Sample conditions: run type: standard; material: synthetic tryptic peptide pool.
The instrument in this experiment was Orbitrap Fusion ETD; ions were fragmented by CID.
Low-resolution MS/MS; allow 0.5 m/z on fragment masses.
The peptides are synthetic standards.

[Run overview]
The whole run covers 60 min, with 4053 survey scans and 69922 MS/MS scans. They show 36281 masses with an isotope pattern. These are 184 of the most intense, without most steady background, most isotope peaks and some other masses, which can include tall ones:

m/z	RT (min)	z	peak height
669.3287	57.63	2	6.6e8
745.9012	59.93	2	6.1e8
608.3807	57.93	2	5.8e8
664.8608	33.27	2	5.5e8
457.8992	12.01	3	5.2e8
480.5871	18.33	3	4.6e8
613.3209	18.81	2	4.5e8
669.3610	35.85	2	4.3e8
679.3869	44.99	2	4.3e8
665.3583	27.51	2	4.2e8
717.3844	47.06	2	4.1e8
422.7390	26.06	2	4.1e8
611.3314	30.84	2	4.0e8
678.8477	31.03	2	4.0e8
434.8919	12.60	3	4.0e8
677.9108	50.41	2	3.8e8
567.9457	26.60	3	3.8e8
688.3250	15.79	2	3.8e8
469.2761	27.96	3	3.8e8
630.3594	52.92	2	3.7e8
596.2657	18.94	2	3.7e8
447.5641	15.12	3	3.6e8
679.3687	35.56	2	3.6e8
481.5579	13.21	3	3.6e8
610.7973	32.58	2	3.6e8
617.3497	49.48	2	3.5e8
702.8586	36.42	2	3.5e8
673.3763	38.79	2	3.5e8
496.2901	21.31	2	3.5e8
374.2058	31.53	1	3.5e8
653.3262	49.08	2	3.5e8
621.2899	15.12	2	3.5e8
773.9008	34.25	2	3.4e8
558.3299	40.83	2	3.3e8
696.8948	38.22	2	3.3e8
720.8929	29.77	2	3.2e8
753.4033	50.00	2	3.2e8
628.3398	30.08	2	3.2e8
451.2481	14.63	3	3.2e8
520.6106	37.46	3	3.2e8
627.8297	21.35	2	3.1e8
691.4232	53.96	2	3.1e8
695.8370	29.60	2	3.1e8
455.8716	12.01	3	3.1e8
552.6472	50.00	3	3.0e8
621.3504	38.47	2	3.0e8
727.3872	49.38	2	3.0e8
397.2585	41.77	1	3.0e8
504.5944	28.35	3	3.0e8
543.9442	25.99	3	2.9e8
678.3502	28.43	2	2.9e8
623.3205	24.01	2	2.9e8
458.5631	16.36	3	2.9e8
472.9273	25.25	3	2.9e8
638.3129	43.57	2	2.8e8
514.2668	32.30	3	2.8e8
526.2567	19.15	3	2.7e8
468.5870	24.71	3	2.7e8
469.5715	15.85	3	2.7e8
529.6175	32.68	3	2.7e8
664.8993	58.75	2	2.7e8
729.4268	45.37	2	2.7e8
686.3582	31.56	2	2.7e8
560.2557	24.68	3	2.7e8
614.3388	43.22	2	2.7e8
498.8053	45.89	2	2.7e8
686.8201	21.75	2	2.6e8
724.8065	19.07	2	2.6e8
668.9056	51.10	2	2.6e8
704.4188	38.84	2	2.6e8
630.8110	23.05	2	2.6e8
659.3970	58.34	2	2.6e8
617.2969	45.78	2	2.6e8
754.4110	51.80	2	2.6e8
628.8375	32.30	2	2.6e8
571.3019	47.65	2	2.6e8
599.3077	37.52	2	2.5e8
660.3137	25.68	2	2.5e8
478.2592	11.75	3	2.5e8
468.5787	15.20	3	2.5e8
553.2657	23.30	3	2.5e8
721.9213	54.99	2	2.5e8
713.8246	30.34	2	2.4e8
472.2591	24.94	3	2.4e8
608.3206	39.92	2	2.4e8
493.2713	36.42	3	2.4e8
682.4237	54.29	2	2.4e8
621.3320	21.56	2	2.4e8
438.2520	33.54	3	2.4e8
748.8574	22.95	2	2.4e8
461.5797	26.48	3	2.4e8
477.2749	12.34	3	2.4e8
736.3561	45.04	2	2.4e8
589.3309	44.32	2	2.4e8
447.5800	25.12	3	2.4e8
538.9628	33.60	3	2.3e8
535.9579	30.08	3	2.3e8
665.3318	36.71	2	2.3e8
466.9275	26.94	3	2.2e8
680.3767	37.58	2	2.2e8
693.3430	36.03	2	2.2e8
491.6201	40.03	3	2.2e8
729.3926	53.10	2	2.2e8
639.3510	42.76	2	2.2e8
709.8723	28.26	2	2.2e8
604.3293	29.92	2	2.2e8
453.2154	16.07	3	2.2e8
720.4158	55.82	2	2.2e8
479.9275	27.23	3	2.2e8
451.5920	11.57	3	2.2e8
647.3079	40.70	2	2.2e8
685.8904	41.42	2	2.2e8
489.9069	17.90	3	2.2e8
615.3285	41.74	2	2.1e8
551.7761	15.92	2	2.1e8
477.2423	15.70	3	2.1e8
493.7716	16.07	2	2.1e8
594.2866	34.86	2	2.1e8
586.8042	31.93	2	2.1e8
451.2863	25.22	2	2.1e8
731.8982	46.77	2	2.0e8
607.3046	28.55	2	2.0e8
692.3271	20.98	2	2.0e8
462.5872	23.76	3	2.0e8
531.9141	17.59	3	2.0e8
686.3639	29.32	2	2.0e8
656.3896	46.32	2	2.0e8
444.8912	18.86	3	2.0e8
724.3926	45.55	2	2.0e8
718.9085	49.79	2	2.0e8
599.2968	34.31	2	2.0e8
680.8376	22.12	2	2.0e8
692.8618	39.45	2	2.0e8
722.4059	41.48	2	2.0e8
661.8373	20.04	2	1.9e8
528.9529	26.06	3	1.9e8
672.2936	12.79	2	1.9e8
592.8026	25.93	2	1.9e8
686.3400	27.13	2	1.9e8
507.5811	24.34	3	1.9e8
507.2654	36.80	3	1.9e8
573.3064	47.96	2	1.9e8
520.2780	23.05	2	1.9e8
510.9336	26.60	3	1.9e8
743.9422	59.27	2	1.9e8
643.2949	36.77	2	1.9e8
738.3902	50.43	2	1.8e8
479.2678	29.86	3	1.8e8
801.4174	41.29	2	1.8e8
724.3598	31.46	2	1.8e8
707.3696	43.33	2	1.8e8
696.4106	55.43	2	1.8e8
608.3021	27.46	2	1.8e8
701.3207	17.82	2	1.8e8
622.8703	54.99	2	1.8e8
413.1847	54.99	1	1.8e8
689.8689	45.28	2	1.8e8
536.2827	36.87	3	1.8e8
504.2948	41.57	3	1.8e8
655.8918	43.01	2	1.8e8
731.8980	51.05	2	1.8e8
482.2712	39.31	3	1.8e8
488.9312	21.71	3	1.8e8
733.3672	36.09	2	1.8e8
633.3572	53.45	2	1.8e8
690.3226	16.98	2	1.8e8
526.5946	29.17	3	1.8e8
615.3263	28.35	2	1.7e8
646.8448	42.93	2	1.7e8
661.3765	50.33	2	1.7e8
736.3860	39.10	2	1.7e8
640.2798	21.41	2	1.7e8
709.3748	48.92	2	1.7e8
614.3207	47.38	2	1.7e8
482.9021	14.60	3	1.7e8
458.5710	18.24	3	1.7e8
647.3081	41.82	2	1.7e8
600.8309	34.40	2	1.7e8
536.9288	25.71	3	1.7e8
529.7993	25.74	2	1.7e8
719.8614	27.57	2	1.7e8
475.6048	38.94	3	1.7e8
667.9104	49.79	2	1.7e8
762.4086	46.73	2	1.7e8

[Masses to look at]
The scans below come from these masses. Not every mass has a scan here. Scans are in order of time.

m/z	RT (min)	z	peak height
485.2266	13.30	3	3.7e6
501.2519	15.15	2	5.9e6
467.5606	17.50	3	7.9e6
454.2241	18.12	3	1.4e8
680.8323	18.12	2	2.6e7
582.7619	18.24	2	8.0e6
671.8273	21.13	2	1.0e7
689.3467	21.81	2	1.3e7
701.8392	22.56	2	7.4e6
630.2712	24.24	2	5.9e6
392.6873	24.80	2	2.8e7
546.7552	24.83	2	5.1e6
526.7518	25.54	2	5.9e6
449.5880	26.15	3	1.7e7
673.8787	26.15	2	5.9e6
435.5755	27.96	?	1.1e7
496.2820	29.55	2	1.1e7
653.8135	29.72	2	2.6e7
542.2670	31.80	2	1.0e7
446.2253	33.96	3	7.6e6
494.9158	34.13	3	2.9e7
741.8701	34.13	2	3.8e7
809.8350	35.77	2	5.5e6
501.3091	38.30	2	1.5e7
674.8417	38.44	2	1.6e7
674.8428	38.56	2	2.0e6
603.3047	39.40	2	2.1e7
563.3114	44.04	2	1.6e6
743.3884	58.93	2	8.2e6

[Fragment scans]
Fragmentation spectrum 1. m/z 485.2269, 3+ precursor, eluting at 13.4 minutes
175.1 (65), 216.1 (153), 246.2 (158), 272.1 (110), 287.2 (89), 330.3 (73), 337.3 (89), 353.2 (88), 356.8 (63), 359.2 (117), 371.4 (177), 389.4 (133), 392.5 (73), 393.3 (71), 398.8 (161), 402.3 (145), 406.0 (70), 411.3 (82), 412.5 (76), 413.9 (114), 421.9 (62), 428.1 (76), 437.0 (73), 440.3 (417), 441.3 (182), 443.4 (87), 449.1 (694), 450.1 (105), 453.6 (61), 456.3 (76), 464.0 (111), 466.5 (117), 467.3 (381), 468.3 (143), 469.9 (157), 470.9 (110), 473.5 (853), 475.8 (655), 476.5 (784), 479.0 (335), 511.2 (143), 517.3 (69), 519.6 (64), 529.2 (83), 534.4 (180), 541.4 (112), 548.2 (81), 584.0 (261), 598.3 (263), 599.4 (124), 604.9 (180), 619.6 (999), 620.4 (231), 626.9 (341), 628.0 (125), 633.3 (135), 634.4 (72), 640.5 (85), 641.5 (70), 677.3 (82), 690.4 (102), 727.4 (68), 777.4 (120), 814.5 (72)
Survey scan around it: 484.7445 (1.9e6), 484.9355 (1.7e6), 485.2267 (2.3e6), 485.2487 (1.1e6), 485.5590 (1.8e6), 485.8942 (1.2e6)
Marked peaks: 175.1: y1+ +R, 246.2: y2+ +A, 359.2: y3+ +I, 473.5: y4+ +N, 633.3: y5+ +C[+57.0215], 690.4: y6+ +G, 777.4: y7+ +S, 389.4: y7++, 519.6: y9++ +TC[+57.0215], 287.2: b3+ +KAS, 517.3: b5+ +ET, 677.3: b6+ +C[+57.0215], 411.3: b8++ +SG, 548.2: b10++ +C[+57.0215]N, 604.9: b11++ +I, 640.5: b12++ +A, 456.3: y4-NH3+, 330.3: b6-H2O++, 402.3: b8-H2O++, 634.4: y5+ iso1
Best match: KASETC[+57.0215]SGC[+57.0215]NIAR, probability 0.99

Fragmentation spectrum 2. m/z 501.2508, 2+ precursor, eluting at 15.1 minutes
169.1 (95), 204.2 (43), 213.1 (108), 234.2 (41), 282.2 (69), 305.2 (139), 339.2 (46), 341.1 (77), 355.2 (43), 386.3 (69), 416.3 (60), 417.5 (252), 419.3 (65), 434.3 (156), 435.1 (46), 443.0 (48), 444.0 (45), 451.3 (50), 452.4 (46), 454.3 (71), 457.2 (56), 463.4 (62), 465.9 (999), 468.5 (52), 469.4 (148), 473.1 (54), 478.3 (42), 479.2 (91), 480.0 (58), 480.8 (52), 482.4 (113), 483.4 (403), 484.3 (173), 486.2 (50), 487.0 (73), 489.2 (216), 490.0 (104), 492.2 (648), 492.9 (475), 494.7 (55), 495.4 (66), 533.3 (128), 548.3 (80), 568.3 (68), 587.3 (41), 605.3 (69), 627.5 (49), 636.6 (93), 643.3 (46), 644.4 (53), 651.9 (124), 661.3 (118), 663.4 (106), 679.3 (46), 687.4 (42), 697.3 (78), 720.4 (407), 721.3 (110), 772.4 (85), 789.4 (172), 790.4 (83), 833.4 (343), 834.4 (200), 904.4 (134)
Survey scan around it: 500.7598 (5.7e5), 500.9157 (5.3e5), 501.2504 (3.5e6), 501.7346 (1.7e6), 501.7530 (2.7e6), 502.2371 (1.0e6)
Marked peaks: 204.2: y2+ +GK, 305.2: y3+ +T, 434.3: y4+ +E, 533.3: y5+ +V, 661.3: y6+ +Q, 789.4: y7+ +Q, 904.4: y8+ +D, 213.1: b2+ +PD, 568.3: b5+ +QQV, 697.3: b6+ +E, 416.3: y4-H2O+, 643.3: y6-H2O+, 644.4: y6-NH3+, 772.4: y7-NH3+, 679.3: b6-H2O+, 492.2: precursor-H2O++, 790.4: y7+ iso1
Best match: PDQQVETGK, probability 0.99

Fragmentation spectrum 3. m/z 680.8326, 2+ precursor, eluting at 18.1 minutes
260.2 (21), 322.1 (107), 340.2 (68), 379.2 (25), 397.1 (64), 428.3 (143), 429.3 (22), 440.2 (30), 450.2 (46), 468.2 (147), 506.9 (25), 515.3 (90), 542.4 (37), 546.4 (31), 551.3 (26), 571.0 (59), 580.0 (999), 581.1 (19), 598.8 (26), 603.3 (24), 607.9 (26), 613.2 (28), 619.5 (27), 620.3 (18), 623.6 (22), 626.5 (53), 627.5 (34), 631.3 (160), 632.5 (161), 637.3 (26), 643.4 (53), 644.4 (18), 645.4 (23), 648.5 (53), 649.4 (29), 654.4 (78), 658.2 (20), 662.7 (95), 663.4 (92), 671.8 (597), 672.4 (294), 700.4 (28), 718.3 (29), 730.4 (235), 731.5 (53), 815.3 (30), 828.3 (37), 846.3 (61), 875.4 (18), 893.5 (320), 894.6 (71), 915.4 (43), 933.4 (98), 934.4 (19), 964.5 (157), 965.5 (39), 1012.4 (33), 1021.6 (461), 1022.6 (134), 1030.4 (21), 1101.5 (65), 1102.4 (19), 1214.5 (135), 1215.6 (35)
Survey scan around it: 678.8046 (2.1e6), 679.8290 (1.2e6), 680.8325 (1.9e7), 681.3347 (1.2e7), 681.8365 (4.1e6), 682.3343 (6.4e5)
Marked peaks: 260.2: y2+ +IK, 428.3: y4+ +PA, 515.3: y5+ +S, 643.4: y6+ +Q, 730.4: y7+ +S, 893.5: y8+ +Y, 964.5: y9+ +A, 1021.6: y10+ +G, 580.0: y11++ +H, 637.3: y12++ +D, 340.2: b3+ +SDH, 397.1: b4+ +G, 468.2: b5+ +A, 631.3: b6+ +Y, 718.3: b7+ +S, 846.3: b8+ +Q, 933.4: b9+ +S, 1030.4: b10+ +P, 1101.5: b11+ +A, 1214.5: b12+ +I, 875.4: y8-H2O+, 322.1: b3-H2O+, 379.2: b4-H2O+, 450.2: b5-H2O+, 613.2: b6-H2O+, 700.4: b7-H2O+, 828.3: b8-H2O+, 915.4: b9-H2O+, 1012.4: b10-H2O+, 440.2: a5+, 603.3: a6+, 671.8: precursor-H2O++, 429.3: y4+ iso1, 644.4: y6+ iso1, 731.5: y7+ iso1, 894.6: y8+ iso1, 934.4: b9+ iso1, 965.5: y9+ iso1, 1022.6: y10+ iso1, 1102.4: b11+ iso1, 1215.6: b12+ iso1
Best match: SDHGAYSQSPAIK, probability 0.99

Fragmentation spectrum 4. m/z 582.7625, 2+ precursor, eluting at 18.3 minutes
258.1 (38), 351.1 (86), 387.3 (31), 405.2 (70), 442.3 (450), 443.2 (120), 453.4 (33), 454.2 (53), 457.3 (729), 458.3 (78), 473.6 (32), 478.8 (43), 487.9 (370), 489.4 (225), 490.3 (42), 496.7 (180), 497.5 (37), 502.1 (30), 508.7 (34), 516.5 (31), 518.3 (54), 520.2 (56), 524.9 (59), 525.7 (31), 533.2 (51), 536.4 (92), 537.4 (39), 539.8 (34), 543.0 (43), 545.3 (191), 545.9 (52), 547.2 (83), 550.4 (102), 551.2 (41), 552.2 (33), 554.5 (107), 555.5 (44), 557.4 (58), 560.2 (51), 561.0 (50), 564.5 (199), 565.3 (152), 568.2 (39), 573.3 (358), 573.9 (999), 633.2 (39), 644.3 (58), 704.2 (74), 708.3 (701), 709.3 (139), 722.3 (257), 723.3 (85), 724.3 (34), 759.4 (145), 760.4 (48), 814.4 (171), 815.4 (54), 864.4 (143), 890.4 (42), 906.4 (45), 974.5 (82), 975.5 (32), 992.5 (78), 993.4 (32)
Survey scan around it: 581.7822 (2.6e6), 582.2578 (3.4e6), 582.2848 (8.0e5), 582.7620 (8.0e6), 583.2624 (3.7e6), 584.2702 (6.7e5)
Marked peaks: 351.1: y3+ +C[+57.0215]DG, 708.3: y6+ +PPY, 864.4: y7+ +R, 992.5: y8+ +Q, 496.7: y8++, 547.2: y9++ +T, 457.3: b4+, 554.5: b5+ +P, 814.4: b7+ +PY, 974.5: b8+ +C[+57.0215], 545.3: b9++ +D, 487.9: b8++ or y8-H2O++, 536.4: b5-H2O+ or b9-H2O++, 573.9: precursor-H2O++, 458.3: b4+ iso1, 555.5: b5+ iso1, 709.3: y6+ iso1, 815.4: b7+ iso1, 993.4: y8+ iso1
Best match: ATQRPPYC[+57.0215]DG, probability 0.99

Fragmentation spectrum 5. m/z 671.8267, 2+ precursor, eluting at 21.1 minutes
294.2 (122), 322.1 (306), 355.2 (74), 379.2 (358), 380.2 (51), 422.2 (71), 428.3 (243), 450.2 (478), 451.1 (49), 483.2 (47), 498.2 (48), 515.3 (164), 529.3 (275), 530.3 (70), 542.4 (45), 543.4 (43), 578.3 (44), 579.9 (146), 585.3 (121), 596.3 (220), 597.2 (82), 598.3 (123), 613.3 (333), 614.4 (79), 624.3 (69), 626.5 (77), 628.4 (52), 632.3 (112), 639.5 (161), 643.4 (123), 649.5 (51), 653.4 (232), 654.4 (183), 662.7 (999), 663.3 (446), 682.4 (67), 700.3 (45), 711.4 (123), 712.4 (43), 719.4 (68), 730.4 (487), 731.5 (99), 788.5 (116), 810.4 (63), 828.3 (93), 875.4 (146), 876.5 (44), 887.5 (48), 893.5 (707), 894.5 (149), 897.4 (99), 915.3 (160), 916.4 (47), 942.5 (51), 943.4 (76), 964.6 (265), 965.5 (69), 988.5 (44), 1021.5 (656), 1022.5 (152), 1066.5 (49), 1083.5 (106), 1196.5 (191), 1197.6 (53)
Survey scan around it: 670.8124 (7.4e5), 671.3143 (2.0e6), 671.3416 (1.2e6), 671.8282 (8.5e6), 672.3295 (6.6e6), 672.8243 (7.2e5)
Against scan 3, the neutral mass is about 18.01 Da lighter. Shared peaks include scan 3's y4+, y5+, y6+, y7+, y8+, y9+, y10+ and y11++. Moved by the same mass: scan 3's b3+ to 322.1, b4+ to 379.2, b5+ to 450.2, b6+ to 613.3, b7+ to 700.3.
Marked peaks: 428.3: y4+, 515.3: y5+ +S, 643.4: y6+ +Q, 730.4: y7+ +S, 893.5: y8+ +Y, 964.6: y9+ +A, 1021.5: y10+ +G, 579.9: y11++ +H, 628.4: y12++ +D[-18.0106], 322.1: b3+ +SD[-18.0106]H, 379.2: b4+ +G, 450.2: b5+ +A, 613.3: b6+ +Y, 700.3: b7+ +S, 828.3: b8+ +Q, 915.3: b9+ +S, 1083.5: b11+ +PA, 1196.5: b12+ +I, 875.4: y8-H2O+, 682.4: b7-H2O+, 810.4: b8-H2O+, 897.4: b9-H2O+, 1066.5: b11-NH3+, 294.2: a3+, 422.2: a5+, 585.3: a6+, 887.5: a9+, 662.7: precursor-H2O++, 380.2: b4+ iso1, 451.1: b5+ iso1, 614.4: b6+ iso1, 731.5: y7+ iso1, 894.5: y8+ iso1, 916.4: b9+ iso1, 965.5: y9+ iso1, 1022.5: y10+ iso1, 1197.6: b12+ iso1
Best match: SD[-18.0106]HGAYSQSPAIK, probability 0.80 / S[-18.0106]DHGAYSQSPAIK, probability 0.10

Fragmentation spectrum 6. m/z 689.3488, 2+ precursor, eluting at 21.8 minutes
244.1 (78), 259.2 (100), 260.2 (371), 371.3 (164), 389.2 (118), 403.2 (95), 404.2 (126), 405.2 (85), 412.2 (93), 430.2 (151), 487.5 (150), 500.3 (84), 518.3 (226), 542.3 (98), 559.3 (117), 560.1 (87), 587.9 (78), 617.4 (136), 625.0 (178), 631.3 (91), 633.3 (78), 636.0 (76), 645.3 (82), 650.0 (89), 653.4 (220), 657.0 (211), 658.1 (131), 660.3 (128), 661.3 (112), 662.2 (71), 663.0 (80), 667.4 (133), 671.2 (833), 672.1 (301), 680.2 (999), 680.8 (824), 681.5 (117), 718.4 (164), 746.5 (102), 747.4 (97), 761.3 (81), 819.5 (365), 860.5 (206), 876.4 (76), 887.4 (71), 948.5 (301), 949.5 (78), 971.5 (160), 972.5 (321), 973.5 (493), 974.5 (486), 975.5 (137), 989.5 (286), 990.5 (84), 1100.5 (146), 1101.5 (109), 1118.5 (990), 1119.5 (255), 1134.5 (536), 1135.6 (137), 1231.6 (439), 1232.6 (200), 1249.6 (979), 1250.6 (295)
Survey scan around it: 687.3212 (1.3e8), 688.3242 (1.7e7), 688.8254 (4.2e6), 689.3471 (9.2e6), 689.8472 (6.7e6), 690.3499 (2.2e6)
Marked peaks: 260.2: y2+ +IK, 389.2: y3+ +E, 518.3: y4+ +E, 617.4: y5+ +V, 718.4: y6+ +T, 819.5: y7+ +T, 948.5: y8+ +E, 1134.5: y10+ +GE, 1249.6: y11+ +D, 244.1: b2+ +KD, 430.2: b4+ +GE, 559.3: b5+ +E, 660.3: b6+ +T, 761.3: b7+ +T, 860.5: b8+ +V, 989.5: b9+ +E, 1118.5: b10+ +E, 1231.6: b11+ +I, 371.3: y3-H2O+, 500.3: y4-H2O+, 412.2: b4-H2O+, 542.3: b5-NH3+, 971.5: b9-H2O+, 1100.5: b10-H2O+, 680.2: precursor-H2O++, 949.5: y8+ iso1, 990.5: b9+ iso1, 1119.5: b10+ iso1, 1135.6: y10+ iso1, 1250.6: y11+ iso1
Best match: KDGEETTVEEIK, probability 0.99

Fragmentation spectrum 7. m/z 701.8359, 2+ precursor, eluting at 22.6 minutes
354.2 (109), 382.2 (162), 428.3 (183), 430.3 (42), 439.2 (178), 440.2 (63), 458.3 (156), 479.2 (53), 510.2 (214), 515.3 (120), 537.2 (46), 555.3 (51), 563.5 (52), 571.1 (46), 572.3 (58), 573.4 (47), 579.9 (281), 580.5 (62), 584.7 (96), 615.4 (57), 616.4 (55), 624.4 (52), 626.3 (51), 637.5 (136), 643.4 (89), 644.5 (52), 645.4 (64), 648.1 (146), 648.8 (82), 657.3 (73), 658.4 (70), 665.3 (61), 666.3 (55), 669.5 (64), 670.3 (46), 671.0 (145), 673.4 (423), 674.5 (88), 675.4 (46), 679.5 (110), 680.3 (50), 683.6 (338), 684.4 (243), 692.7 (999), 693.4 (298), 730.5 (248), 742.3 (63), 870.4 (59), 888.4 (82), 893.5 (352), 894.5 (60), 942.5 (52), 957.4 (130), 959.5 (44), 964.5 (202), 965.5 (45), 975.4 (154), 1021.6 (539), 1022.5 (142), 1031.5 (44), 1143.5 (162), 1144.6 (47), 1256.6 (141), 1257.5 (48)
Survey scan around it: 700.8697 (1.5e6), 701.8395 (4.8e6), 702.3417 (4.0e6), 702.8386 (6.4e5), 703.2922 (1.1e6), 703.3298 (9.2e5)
Relative to scan 3, the neutral mass is about 42.01 Da heavier. Recurring here: that scan's y5+, y6+, y7+, y8+, y9+, y10+, y11++ and y12++. Moved by the same mass: that scan's b3+ to 382.2, b4+ to 439.2, b5+ to 510.2, b6+ to 673.4, b8+ to 888.4.
Marked peaks: 428.3: y4+, 515.3: y5+ +S, 643.4: y6+ +Q, 730.5: y7+ +S, 893.5: y8+ +Y, 964.5: y9+ +A, 1021.6: y10+ +G, 579.9: y11++ +H, 637.5: y12++ +D, 382.2: b3+ +[+42.0106]-SDH, 439.2: b4+ +G, 510.2: b5+ +A, 673.4: b6+ +Y, 888.4: b8+ +SQ, 975.4: b9+ +S, 1143.5: b11+ +PA, 1256.6: b12+ +I, 626.3: y6-NH3+, 742.3: b7-H2O+, 870.4: b8-H2O+, 957.4: b9-H2O+, 354.2: a3+, 645.4: a6+, 692.7: precursor-H2O++, 440.2: b4+ iso1, 674.5: b6+ iso1, 894.5: y8+ iso1, 965.5: y9+ iso1, 1022.5: y10+ iso1, 1144.6: b11+ iso1, 1257.5: b12+ iso1
Best match: [+42.0106]-SDHGAYSQSPAIK, probability 0.85

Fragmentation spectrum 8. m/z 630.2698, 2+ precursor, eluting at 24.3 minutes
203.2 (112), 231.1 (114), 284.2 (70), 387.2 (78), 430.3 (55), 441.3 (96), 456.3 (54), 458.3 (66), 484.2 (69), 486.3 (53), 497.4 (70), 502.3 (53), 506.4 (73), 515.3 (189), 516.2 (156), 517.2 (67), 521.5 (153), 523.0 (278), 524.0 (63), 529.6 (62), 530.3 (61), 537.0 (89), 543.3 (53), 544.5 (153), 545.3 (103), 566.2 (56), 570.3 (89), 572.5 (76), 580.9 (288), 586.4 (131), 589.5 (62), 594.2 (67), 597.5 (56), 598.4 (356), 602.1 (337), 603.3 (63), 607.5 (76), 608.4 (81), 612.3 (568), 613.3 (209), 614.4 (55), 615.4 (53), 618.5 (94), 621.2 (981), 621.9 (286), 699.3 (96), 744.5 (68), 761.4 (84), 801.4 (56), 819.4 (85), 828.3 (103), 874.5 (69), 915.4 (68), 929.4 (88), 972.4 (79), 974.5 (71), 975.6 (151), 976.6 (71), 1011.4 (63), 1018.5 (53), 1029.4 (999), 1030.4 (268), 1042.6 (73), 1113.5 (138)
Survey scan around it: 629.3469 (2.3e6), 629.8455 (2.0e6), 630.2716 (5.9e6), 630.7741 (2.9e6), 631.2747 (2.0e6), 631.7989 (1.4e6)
Marked peaks: 441.3: y3+ +FM[+15.9949]K, 570.3: y4+ +E, 699.3: y5+ +E, 828.3: y6+ +E, 915.4: y7+ +S, 458.3: y7++, 972.4: y8+ +G, 1029.4: y9+ +G, 515.3: y9++, 580.9: y10++ +M, 231.1: b2+ +VM, 819.4: b8+, 1113.5: b10+ +FM[+15.9949], 1011.4: y9-H2O+, 543.3: b6-H2O+, 801.4: b8-H2O+, 203.2: a2+, 621.2: precursor-H2O++, 1030.4: y9+ iso1
Best match: VMGGSEEEFM[+15.9949]K, probability 0.99

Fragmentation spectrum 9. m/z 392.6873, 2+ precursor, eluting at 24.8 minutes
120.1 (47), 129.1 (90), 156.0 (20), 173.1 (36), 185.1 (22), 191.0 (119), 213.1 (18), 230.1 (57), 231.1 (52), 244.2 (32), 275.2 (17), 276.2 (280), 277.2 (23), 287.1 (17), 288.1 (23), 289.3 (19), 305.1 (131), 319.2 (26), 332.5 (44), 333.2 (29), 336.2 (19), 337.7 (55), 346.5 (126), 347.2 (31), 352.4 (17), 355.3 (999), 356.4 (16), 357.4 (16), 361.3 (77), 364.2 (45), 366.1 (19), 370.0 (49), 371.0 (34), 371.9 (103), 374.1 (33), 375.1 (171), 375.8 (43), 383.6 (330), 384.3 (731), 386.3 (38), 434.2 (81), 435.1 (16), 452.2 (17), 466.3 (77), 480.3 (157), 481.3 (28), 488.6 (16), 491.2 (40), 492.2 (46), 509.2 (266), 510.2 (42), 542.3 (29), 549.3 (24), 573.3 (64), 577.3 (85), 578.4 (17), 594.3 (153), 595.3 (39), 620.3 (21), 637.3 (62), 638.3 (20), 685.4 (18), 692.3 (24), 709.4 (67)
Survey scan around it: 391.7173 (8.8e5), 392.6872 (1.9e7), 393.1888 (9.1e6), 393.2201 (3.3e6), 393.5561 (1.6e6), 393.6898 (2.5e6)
Marked peaks: 191.0: y2+ +DG, 305.1: y3+ +N, 509.2: y5+ +GF, 637.3: y6+ +K, 319.2: y6++, 276.2: b2+ +FK, 333.2: b3+ +G, 480.3: b4+ +F, 594.3: b5+ +N, 709.4: b6+ +D, 355.3: b6++, 173.1: y2-H2O+, 288.1: y3-NH3+, 434.2: y4-H2O+, 491.2: y5-H2O+, 492.2: y5-NH3+, 620.3: y6-NH3+, 577.3: b5-NH3+, 692.3: b6-NH3+, 383.6: precursor-H2O++, 481.3: b4+ iso1, 510.2: y5+ iso1, 578.4: b5-NH3+ iso1, 595.3: b5+ iso1, 638.3: y6+ iso1
Best match: FKGFNDG, probability 0.99

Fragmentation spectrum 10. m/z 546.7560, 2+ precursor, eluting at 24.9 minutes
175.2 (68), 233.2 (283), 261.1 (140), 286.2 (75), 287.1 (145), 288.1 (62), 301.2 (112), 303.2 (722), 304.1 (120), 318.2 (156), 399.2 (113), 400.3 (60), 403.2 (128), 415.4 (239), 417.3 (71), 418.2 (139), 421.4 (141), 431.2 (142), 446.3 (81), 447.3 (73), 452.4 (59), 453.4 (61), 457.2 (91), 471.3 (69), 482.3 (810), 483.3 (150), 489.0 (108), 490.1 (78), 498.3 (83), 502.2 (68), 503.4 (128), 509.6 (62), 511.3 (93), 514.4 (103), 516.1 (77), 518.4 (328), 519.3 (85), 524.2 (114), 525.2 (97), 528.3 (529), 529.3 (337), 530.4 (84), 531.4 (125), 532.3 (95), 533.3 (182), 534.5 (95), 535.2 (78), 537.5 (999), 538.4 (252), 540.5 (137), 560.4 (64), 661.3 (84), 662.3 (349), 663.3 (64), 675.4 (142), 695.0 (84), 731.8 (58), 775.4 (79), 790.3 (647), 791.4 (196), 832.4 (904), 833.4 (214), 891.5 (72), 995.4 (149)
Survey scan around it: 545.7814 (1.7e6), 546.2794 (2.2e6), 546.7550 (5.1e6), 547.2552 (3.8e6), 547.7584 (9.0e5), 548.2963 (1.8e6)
Marked peaks: 175.2: y1+ +R, 303.2: y2+ +Q, 418.2: y3+ +D, 533.3: y4+ +D, 662.3: y5+ +E, 775.4: y6+ +L, 832.4: y7+ +G, 995.4: y8+ +Y, 498.3: y8++, 261.1: b2+ +PY, 318.2: b3+ +G, 431.2: b4+ +L, 560.4: b5+ +E, 675.4: b6+ +D, 790.3: b7+ +D, 286.2: y2-NH3+, 233.2: a2+, 403.2: a4+, 537.5: precursor-H2O++, 663.3: y5+ iso1, 791.4: b7+ iso1, 833.4: y7+ iso1
Best match: PYGLEDDQR, probability 0.99

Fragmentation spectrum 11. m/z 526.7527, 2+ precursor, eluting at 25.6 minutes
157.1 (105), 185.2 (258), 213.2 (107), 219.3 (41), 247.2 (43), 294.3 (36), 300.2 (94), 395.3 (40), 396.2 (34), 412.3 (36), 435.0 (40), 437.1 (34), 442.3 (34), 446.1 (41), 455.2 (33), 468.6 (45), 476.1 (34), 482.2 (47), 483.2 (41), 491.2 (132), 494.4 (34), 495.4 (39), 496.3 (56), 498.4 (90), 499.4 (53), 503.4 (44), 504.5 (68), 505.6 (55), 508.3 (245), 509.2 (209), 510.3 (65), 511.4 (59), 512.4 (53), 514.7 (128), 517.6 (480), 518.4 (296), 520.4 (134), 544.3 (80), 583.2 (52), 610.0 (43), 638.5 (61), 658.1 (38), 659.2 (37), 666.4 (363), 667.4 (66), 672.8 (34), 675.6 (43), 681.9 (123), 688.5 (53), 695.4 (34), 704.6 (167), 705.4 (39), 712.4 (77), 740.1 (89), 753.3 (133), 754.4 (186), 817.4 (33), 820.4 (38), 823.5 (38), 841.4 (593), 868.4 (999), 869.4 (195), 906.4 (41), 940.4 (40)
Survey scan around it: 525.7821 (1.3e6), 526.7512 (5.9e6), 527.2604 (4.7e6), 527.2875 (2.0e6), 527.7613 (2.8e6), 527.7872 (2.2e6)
Marked peaks: 294.3: y2+ +FK, 395.3: y3+ +T, 638.5: y5+ +EN, 753.3: y6+ +D, 868.4: y7+ +D, 185.2: b2+ +AL, 300.2: b3+ +D, 544.3: b5+ +DE, 906.4: b8+ +NTF, 157.1: a2+, 491.2: y4-H2O+ or y8++, 517.6: precursor-H2O++, 869.4: y7+ iso1
Best match: ALDDENTFK, probability 0.99

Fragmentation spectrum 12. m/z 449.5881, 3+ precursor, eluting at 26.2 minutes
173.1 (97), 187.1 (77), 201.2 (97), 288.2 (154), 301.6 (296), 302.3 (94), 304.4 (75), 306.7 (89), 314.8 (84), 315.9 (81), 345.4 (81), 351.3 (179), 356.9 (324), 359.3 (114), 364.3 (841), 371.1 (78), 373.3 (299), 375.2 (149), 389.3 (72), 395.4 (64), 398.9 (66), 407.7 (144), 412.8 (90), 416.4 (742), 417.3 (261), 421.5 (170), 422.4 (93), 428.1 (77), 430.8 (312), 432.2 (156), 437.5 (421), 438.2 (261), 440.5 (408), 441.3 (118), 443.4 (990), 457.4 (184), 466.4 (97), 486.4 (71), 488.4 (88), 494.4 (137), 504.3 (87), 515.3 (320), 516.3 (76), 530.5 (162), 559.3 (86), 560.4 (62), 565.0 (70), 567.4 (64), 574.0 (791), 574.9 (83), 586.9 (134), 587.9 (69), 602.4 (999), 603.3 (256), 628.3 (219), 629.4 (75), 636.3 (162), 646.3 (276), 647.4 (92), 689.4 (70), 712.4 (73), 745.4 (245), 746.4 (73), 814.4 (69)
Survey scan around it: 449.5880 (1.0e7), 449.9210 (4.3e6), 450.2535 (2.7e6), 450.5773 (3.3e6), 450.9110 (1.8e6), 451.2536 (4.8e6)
Marked peaks: 288.2: y2+ +LR, 515.3: y4+ +VQ, 602.4: y5+ +S, 301.6: y5++, 351.3: y6++ +V, 438.2: y8++ +SS, 559.3: b5+, 646.3: b6+ +S, 745.4: b7+ +V, 373.3: b7++, 466.4: b9++ +SV, 530.5: b10++ +Q, 628.3: b6-H2O+, 314.8: b6-H2O++, 364.3: b7-H2O++, 814.4: b8-H2O+, 407.7: b8-H2O++, 457.4: b9-H2O++, 416.4: y3+ or b8++, 586.9: b11++ or y11-H2O++, 516.3: y4+ iso1, 603.3: y5+ iso1, 629.4: b6-H2O+ iso1, 647.4: b6+ iso1, 746.4: b7+ iso1
Best match: RVTDSSVSVQLR, probability 0.99

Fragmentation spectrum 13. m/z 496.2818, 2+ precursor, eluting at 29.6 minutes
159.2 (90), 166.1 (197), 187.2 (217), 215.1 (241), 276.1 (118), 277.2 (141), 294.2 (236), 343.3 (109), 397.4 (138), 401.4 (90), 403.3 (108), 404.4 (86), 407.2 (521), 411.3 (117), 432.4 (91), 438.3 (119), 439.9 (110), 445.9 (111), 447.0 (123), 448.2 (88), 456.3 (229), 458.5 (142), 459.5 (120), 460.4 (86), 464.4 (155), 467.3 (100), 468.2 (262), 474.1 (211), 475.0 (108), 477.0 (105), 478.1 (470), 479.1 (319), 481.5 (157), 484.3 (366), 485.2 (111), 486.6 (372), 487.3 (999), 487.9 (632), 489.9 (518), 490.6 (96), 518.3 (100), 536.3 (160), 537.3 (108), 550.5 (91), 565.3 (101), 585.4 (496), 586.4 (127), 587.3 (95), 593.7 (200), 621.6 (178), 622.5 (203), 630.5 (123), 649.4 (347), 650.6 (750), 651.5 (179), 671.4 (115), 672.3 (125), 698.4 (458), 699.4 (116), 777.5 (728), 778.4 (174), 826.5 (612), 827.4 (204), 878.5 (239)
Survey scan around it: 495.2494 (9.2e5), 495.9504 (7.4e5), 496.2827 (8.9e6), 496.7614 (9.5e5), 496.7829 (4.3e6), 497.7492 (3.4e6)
Marked peaks: 166.1: y1+ +M[+15.9949], 294.2: y2+ +Q, 407.2: y3+ +L, 536.3: y4+ +E, 649.4: y5+ +L, 777.5: y6+ +K, 878.5: y7+ +T, 439.9: y7++, 215.1: b2+ +IT, 343.3: b3+ +K, 456.3: b4+ +L, 585.4: b5+ +E, 698.4: b6+ +L, 826.5: b7+ +Q, 276.1: y2-H2O+, 518.3: y4-H2O+, 438.3: b4-H2O+, 187.2: a2+, 487.3: precursor-H2O++, 586.4: b5+ iso1, 699.4: b6+ iso1, 778.4: y6+ iso1, 827.4: b7+ iso1
Best match: ITKLELQM[+15.9949], probability 0.99

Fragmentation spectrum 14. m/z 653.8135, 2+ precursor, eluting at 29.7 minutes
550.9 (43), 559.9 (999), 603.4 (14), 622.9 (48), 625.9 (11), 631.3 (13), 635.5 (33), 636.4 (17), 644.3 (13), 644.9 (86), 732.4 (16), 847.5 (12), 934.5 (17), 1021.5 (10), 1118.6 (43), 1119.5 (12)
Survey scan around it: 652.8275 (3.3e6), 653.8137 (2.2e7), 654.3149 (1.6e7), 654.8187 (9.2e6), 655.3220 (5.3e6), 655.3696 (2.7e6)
Marked peaks: 631.3: y5+, 1118.6: y10+, 559.9: y10++, 550.9: y10-H2O++, 644.9: precursor-H2O++, 1119.5: y10+ iso1
Best match: TSPSSDTDLLDR, probability 0.99

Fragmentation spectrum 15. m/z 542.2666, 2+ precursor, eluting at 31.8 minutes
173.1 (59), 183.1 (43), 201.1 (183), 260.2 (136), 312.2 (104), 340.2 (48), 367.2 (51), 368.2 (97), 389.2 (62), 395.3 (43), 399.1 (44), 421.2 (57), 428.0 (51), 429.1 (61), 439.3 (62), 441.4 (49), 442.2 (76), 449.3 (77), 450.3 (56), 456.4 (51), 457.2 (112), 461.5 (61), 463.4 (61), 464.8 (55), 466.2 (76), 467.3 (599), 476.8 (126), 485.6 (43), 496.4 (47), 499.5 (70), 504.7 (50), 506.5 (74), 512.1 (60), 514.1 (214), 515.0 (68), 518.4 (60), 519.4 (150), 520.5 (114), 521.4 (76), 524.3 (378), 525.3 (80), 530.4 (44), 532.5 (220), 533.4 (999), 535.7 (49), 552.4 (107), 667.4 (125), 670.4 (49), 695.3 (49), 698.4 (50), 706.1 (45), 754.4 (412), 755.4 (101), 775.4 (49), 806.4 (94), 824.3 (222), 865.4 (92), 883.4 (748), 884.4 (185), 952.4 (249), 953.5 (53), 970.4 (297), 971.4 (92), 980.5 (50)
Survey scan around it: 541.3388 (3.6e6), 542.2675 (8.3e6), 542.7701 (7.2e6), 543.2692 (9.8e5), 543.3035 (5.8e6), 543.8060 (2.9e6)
Marked peaks: 260.2: y2+ +KL, 389.2: y3+ +E, 552.4: y4+ +Y, 667.4: y5+ +D, 754.4: y6+ +S, 883.4: y7+ +E, 442.2: y7++, 970.4: y8+ +S, 201.1: b2+ +LS, 695.3: b6+, 824.3: b7+ +E, 952.4: b8+ +K, 865.4: y7-H2O+, 183.1: b2-H2O+, 312.2: b3-H2O+, 514.1: b5-H2O+, 806.4: b7-H2O+, 173.1: a2+, 476.8: b8++ or y8-H2O++, 533.4: precursor-H2O++, 515.0: b5-H2O+ iso1, 755.4: y6+ iso1, 884.4: y7+ iso1, 971.4: y8+ iso1
Best match: LSESDYEKL, probability 0.99

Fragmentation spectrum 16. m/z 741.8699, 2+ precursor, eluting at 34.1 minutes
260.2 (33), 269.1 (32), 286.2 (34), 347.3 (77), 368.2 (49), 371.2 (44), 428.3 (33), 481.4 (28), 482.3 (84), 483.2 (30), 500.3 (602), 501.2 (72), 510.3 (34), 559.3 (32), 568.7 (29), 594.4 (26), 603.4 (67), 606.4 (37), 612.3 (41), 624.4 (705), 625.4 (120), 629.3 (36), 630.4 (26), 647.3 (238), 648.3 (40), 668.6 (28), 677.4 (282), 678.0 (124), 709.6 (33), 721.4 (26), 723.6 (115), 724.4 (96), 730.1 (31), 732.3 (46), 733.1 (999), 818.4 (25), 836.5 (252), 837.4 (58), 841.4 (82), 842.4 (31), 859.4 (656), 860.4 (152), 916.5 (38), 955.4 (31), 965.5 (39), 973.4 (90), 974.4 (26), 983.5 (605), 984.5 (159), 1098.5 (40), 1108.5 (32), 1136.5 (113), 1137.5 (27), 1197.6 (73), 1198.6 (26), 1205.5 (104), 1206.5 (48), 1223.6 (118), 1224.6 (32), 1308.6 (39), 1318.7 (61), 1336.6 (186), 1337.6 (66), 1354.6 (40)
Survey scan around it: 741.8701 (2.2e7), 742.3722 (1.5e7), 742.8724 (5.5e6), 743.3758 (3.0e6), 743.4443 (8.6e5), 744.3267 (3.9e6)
Marked peaks: 260.2: y2+ +LK, 347.3: y3+ +S, 510.3: y4+ +Y, 624.4: y6+ +GG, 836.5: y8+ +PD, 983.5: y9+ +F, 1098.5: y10+ +D, 1197.6: y11+ +V, 677.4: y12++ +R, 286.2: b2+ +ER, 500.3: b4+ +VD, 647.3: b5+ +F, 859.4: b7+ +PD, 916.5: b8+ +G, 973.4: b9+ +G, 1136.5: b10+ +Y, 1223.6: b11+ +S, 1336.6: b12+ +L, 606.4: y6-H2O+, 721.4: y7-H2O+, 818.4: y8-H2O+, 965.5: y9-H2O+, 269.1: b2-NH3+, 368.2: b3-NH3+, 482.3: b4-H2O+, 629.3: b5-H2O+, 841.4: b7-H2O+, 955.4: b9-H2O+, 1205.5: b11-H2O+, 1318.7: b12-H2O+, 1108.5: a10+, 733.1: precursor-H2O++, 501.2: b4+ iso1, 625.4: y6+ iso1, 648.3: b5+ iso1, 837.4: y8+ iso1, 860.4: b7+ iso1, 974.4: b9+ iso1, 984.5: y9+ iso1, 1137.5: b10+ iso1, 1198.6: y11+ iso1, 1224.6: b11+ iso1, 1337.6: b12+ iso1
Best match: ERVDFPDGGYSLK, probability 0.99

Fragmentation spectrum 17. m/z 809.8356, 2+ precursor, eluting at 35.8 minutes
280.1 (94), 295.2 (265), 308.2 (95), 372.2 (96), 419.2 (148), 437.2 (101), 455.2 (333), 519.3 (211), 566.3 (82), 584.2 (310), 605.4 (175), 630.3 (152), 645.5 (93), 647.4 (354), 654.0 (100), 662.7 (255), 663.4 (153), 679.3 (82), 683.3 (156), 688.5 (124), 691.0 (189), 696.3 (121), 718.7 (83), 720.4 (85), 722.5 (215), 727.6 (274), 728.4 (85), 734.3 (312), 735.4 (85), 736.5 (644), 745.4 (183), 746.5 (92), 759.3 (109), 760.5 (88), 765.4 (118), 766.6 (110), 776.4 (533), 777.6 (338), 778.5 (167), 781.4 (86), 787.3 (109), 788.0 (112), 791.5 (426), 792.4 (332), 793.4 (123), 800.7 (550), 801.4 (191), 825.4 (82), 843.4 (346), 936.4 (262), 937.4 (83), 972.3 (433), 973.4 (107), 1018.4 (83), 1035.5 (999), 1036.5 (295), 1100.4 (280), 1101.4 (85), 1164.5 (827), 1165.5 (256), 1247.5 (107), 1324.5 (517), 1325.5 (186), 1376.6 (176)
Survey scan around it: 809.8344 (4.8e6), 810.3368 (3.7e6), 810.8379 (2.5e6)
Marked peaks: 295.2: y2+ +FE, 455.2: y3+ +C[+57.0215], 584.2: y4+ +E, 683.3: y5+ +V, 843.4: y6+ +C[+57.0215], 972.3: y7+ +E, 1100.4: y8+ +Q, 1247.5: y9+ +F, 1376.6: y10+ +E, 372.2: b3+ +NKE, 519.3: b4+ +F, 647.4: b5+ +Q, 776.4: b6+ +E, 936.4: b7+ +C[+57.0215], 1035.5: b8+ +V, 1164.5: b9+ +E, 1324.5: b10+ +C[+57.0215], 736.5: b11++ +F, 630.3: b5-NH3+, 759.3: b6-NH3+, 1018.4: b8-NH3+, 800.7: precursor-H2O++, 937.4: b7+ iso1, 973.4: y7+ iso1, 1036.5: b8+ iso1, 1101.4: y8+ iso1, 1165.5: b9+ iso1, 1325.5: b10+ iso1
Best match: NKEFQEC[+57.0215]VEC[+57.0215]FE, probability 0.99

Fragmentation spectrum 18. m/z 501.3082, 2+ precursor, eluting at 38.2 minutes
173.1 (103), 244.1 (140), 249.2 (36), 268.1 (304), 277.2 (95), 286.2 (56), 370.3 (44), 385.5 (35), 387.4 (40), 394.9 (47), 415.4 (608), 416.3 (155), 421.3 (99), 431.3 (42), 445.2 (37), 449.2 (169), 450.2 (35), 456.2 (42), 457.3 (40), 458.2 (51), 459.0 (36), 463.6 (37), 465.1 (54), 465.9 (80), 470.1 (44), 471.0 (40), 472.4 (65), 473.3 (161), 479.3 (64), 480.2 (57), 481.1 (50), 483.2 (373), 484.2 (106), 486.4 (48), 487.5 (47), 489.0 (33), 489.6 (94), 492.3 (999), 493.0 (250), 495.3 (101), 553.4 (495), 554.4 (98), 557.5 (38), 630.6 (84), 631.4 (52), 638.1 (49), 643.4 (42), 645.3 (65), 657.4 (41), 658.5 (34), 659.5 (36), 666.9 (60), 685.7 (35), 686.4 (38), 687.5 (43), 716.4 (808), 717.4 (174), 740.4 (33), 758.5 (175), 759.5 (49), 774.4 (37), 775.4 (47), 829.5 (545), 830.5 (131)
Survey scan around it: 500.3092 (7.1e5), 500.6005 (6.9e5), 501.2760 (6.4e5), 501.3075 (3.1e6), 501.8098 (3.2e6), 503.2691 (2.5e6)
Marked peaks: 244.1: y2+ +PK, 456.2: y4+ +VL, 553.4: y5+ +P, 277.2: y5++, 716.4: y6+ +Y, 829.5: y7+ +I, 415.4: y7++, 465.9: y8++ +T, 173.1: b2+ +AT, 286.2: b3+ +I, 449.2: b4+ +Y, 645.3: b6+ +PV, 758.5: b7+ +L, 268.1: b3-H2O+, 431.3: b4-H2O+, 740.4: b7-H2O+, 421.3: a4+, 492.3: precursor-H2O++, 450.2: b4+ iso1, 554.4: y5+ iso1, 717.4: y6+ iso1, 759.5: b7+ iso1, 830.5: y7+ iso1
Best match: ATIYPVLPK, probability 0.99

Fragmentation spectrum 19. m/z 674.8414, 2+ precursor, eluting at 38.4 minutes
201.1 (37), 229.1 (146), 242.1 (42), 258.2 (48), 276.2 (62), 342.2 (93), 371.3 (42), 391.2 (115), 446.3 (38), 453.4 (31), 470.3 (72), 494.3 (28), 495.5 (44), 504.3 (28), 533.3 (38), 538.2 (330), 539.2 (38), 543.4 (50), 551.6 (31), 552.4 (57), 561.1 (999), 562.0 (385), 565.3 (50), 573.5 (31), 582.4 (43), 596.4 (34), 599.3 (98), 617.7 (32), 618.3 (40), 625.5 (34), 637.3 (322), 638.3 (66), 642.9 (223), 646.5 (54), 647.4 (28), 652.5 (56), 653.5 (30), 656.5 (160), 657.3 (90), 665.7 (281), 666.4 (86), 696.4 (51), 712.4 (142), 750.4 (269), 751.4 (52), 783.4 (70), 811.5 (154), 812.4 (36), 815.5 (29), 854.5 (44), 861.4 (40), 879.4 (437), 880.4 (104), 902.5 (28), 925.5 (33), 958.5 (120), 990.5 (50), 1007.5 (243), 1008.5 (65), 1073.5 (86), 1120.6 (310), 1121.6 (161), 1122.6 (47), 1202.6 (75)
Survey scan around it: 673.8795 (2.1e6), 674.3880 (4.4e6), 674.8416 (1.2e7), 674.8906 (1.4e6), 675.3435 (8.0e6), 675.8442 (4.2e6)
Marked peaks: 276.2: y2+ +EK, 391.2: y3+ +D, 538.2: y4+ +M[+15.9949], 637.3: y5+ +V, 750.4: y6+ +L, 879.4: y7+ +E, 1007.5: y8+ +Q, 504.3: y8++, 1120.6: y9+ +L, 561.1: y9++, 625.5: y10++ +E, 229.1: b2+ +VE, 342.2: b3+ +L, 470.3: b4+ +Q, 599.3: b5+ +E, 712.4: b6+ +L, 811.5: b7+ +V, 958.5: b8+ +M[+15.9949], 1073.5: b9+ +D, 1202.6: b10+ +E, 258.2: y2-H2O+, 861.4: y7-H2O+, 990.5: y8-NH3+, 453.4: b4-NH3+, 582.4: b5-NH3+, 201.1: a2+, 665.7: precursor-H2O++, 539.2: y4+ iso1, 638.3: y5+ iso1, 751.4: y6+ iso1, 812.4: b7+ iso1, 880.4: y7+ iso1, 1008.5: y8+ iso1, 1121.6: y9+ iso1
Best match: VELQELVM[+15.9949]DEK, probability 0.99

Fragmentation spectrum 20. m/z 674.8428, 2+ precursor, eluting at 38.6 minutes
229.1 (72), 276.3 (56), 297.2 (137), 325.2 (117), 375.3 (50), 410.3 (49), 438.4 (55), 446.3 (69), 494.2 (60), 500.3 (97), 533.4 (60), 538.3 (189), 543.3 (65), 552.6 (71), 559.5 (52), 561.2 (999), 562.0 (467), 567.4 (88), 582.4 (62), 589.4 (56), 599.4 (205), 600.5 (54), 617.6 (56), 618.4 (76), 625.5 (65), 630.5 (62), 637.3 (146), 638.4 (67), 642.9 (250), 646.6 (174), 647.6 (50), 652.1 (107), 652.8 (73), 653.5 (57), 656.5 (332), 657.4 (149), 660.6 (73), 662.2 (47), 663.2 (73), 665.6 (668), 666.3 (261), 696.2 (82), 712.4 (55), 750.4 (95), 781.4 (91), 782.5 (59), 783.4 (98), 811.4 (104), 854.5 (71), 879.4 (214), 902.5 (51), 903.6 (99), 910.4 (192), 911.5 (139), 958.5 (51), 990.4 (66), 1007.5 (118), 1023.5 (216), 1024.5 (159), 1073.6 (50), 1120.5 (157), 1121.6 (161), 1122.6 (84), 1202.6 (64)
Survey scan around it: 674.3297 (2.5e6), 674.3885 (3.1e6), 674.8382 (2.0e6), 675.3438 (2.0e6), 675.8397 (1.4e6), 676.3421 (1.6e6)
The same precursor as scan 19 and at about the same time. Recurring here: scan 19's y4+, y5+, y6+, y7+, y8+, y9+, y9++ and y10++.
Marked peaks: 276.3: y2+ +EK, 538.3: y4+ +M[+15.9949]D, 637.3: y5+ +V, 750.4: y6+ +L, 879.4: y7+ +E, 1007.5: y8+ +Q, 1120.5: y9+ +L, 561.2: y9++, 625.5: y10++ +E, 229.1: b2+ +VE, 599.4: b5+ +LQE, 712.4: b6+ +L, 811.4: b7+ +V, 958.5: b8+ +M[+15.9949], 1073.6: b9+ +D, 1202.6: b10+ +E, 990.4: y8-NH3+, 582.4: b5-NH3+, 665.6: precursor-H2O++, 600.5: b5+ iso1, 638.4: y5+ iso1
Best match: VELQELVM[+15.9949]DEK, probability 0.99

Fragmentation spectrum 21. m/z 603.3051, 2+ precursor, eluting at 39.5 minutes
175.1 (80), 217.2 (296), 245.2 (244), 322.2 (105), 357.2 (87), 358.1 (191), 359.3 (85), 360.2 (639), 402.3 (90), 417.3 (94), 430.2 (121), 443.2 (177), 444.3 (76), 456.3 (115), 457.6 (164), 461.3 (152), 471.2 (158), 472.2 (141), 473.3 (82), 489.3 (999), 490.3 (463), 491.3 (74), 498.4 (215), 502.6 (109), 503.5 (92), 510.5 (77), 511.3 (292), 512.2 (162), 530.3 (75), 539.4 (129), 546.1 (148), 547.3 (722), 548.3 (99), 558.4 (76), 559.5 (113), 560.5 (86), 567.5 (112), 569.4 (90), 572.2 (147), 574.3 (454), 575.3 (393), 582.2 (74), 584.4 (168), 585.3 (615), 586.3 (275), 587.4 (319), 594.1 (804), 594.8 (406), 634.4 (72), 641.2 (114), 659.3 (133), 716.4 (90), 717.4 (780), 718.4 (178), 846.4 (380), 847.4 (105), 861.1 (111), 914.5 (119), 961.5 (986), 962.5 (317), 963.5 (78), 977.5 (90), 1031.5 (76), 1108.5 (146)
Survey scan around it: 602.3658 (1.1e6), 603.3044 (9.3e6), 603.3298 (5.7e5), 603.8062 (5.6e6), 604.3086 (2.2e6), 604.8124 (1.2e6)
Marked peaks: 175.1: y1+ +R, 322.2: y2+ +F, 547.3: y5+ +GPA, 717.4: y7+ +IG, 846.4: y8+ +E, 961.5: y9+ +D, 1108.5: y10+ +F, 245.2: b2+ +PF, 360.2: b3+ +D, 489.3: b4+ +E, 659.3: b6+ +IG, 716.4: b7+ +G, 1031.5: b10+ +PAF, 530.3: y5-NH3+, 471.2: b4-H2O+, 641.2: b6-H2O+, 217.2: a2+, 594.1: precursor-H2O++, 548.3: y5+ iso1, 718.4: y7+ iso1, 847.4: y8+ iso1, 962.5: y9+ iso1
Best match: PFDEIGGPAFR, probability 0.99

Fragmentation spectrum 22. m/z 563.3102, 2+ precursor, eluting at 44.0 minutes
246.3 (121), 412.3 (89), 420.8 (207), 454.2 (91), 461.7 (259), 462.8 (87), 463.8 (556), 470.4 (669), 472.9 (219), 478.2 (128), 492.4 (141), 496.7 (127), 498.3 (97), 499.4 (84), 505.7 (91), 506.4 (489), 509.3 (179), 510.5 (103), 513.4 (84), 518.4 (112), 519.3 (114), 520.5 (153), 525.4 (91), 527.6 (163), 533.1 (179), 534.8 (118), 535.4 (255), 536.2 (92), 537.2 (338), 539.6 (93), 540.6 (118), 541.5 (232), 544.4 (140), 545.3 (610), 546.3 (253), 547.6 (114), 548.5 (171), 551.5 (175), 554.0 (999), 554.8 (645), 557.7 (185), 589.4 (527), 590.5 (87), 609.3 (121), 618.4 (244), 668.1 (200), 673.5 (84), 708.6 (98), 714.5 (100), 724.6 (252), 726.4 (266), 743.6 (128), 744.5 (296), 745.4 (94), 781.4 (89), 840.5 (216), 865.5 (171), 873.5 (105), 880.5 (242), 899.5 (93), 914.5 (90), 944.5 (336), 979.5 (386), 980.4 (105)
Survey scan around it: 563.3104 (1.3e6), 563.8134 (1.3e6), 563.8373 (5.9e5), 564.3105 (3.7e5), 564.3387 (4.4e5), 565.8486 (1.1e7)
Marked peaks: 246.3: y2+ +VK, 492.4: y4+ +FV, 589.4: y5+ +P, 726.4: y6+ +H, 840.5: y7+ +N, 420.8: y7++, 470.4: y8++ +V, 537.2: b5+, 781.4: b7+ +PF, 880.5: b8+ +V, 979.5: b9+ +V, 519.3: b5-H2O+, 554.0: precursor-H2O++, 590.5: y5+ iso1, 980.4: b9+ iso1
Best match: ADVNHPFVVK, probability 0.99

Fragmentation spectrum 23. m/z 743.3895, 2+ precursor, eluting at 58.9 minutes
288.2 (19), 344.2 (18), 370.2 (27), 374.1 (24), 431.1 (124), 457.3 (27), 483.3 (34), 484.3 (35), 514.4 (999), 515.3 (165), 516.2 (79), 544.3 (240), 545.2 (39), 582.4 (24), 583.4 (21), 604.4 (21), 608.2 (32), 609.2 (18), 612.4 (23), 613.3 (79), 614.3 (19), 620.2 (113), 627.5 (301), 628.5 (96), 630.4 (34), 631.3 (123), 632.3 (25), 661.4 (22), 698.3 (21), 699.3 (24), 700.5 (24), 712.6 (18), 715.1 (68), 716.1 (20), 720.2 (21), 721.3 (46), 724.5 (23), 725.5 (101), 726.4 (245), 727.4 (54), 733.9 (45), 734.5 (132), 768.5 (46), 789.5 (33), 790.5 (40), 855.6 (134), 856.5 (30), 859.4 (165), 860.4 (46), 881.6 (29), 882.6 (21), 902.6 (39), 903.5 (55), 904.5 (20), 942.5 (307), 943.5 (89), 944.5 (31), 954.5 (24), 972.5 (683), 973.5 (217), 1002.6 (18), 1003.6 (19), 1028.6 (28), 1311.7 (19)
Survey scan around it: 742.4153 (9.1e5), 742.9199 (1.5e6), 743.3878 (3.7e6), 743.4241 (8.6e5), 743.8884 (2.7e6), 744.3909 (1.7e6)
Marked peaks: 514.4: y4+, 627.5: y5+ +I, 855.6: y7+ +ID, 942.5: y8+ +S, 630.4: y11++ +FGL, 374.1: b3+ +ED[-18.0106]F, 431.1: b4+ +G, 544.3: b5+ +L, 631.3: b6+ +S, 859.4: b8+ +ID, 972.5: b9+ +I, 1311.7: b12+ +PLE, 724.5: y6-H2O+, 725.5: y6-NH3+, 613.3: b6-H2O+, 726.4: b7-H2O+, 954.5: b9-H2O+, 734.5: precursor-H2O++, 515.3: y4+ iso1, 545.2: b5+ iso1, 628.5: y5+ iso1, 632.3: b6+ iso1, 727.4: b7-H2O+ iso1, 856.5: y7+ iso1, 860.4: b8+ iso1, 943.5: y8+ iso1, 973.5: b9+ iso1
Best match: ED[-18.0106]FGLSIDIPLER, probability 0.60 / E[-18.0106]DFGLSIDIPLER, probability 0.30

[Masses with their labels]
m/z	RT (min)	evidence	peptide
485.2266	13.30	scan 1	KASETC[+57.0215]SGC[+57.0215]NIAR
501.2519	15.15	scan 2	PDQQVETGK
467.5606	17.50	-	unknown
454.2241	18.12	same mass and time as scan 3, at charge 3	SDHGAYSQSPAIK
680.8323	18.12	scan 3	SDHGAYSQSPAIK
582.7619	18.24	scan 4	ATQRPPYC[+57.0215]DG
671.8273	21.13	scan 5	SD[-18.0106]HGAYSQSPAIK (site uncertain)
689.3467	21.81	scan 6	KDGEETTVEEIK
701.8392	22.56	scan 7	[+42.0106]-SDHGAYSQSPAIK
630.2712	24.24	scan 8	VMGGSEEEFM[+15.9949]K
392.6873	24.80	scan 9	FKGFNDG
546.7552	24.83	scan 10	PYGLEDDQR
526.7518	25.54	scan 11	ALDDENTFK
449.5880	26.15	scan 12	RVTDSSVSVQLR
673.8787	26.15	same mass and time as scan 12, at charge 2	RVTDSSVSVQLR
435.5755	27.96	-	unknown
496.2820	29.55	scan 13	ITKLELQM[+15.9949]
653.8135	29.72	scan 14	TSPSSDTDLLDR
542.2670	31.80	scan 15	LSESDYEKL
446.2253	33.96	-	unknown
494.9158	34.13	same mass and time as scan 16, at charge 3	ERVDFPDGGYSLK
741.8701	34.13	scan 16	ERVDFPDGGYSLK
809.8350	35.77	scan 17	NKEFQEC[+57.0215]VEC[+57.0215]FE
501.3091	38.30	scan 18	ATIYPVLPK
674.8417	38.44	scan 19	VELQELVM[+15.9949]DEK
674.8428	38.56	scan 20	VELQELVM[+15.9949]DEK
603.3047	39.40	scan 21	PFDEIGGPAFR
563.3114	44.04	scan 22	ADVNHPFVVK
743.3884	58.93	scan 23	ED[-18.0106]FGLSIDIPLER (site uncertain)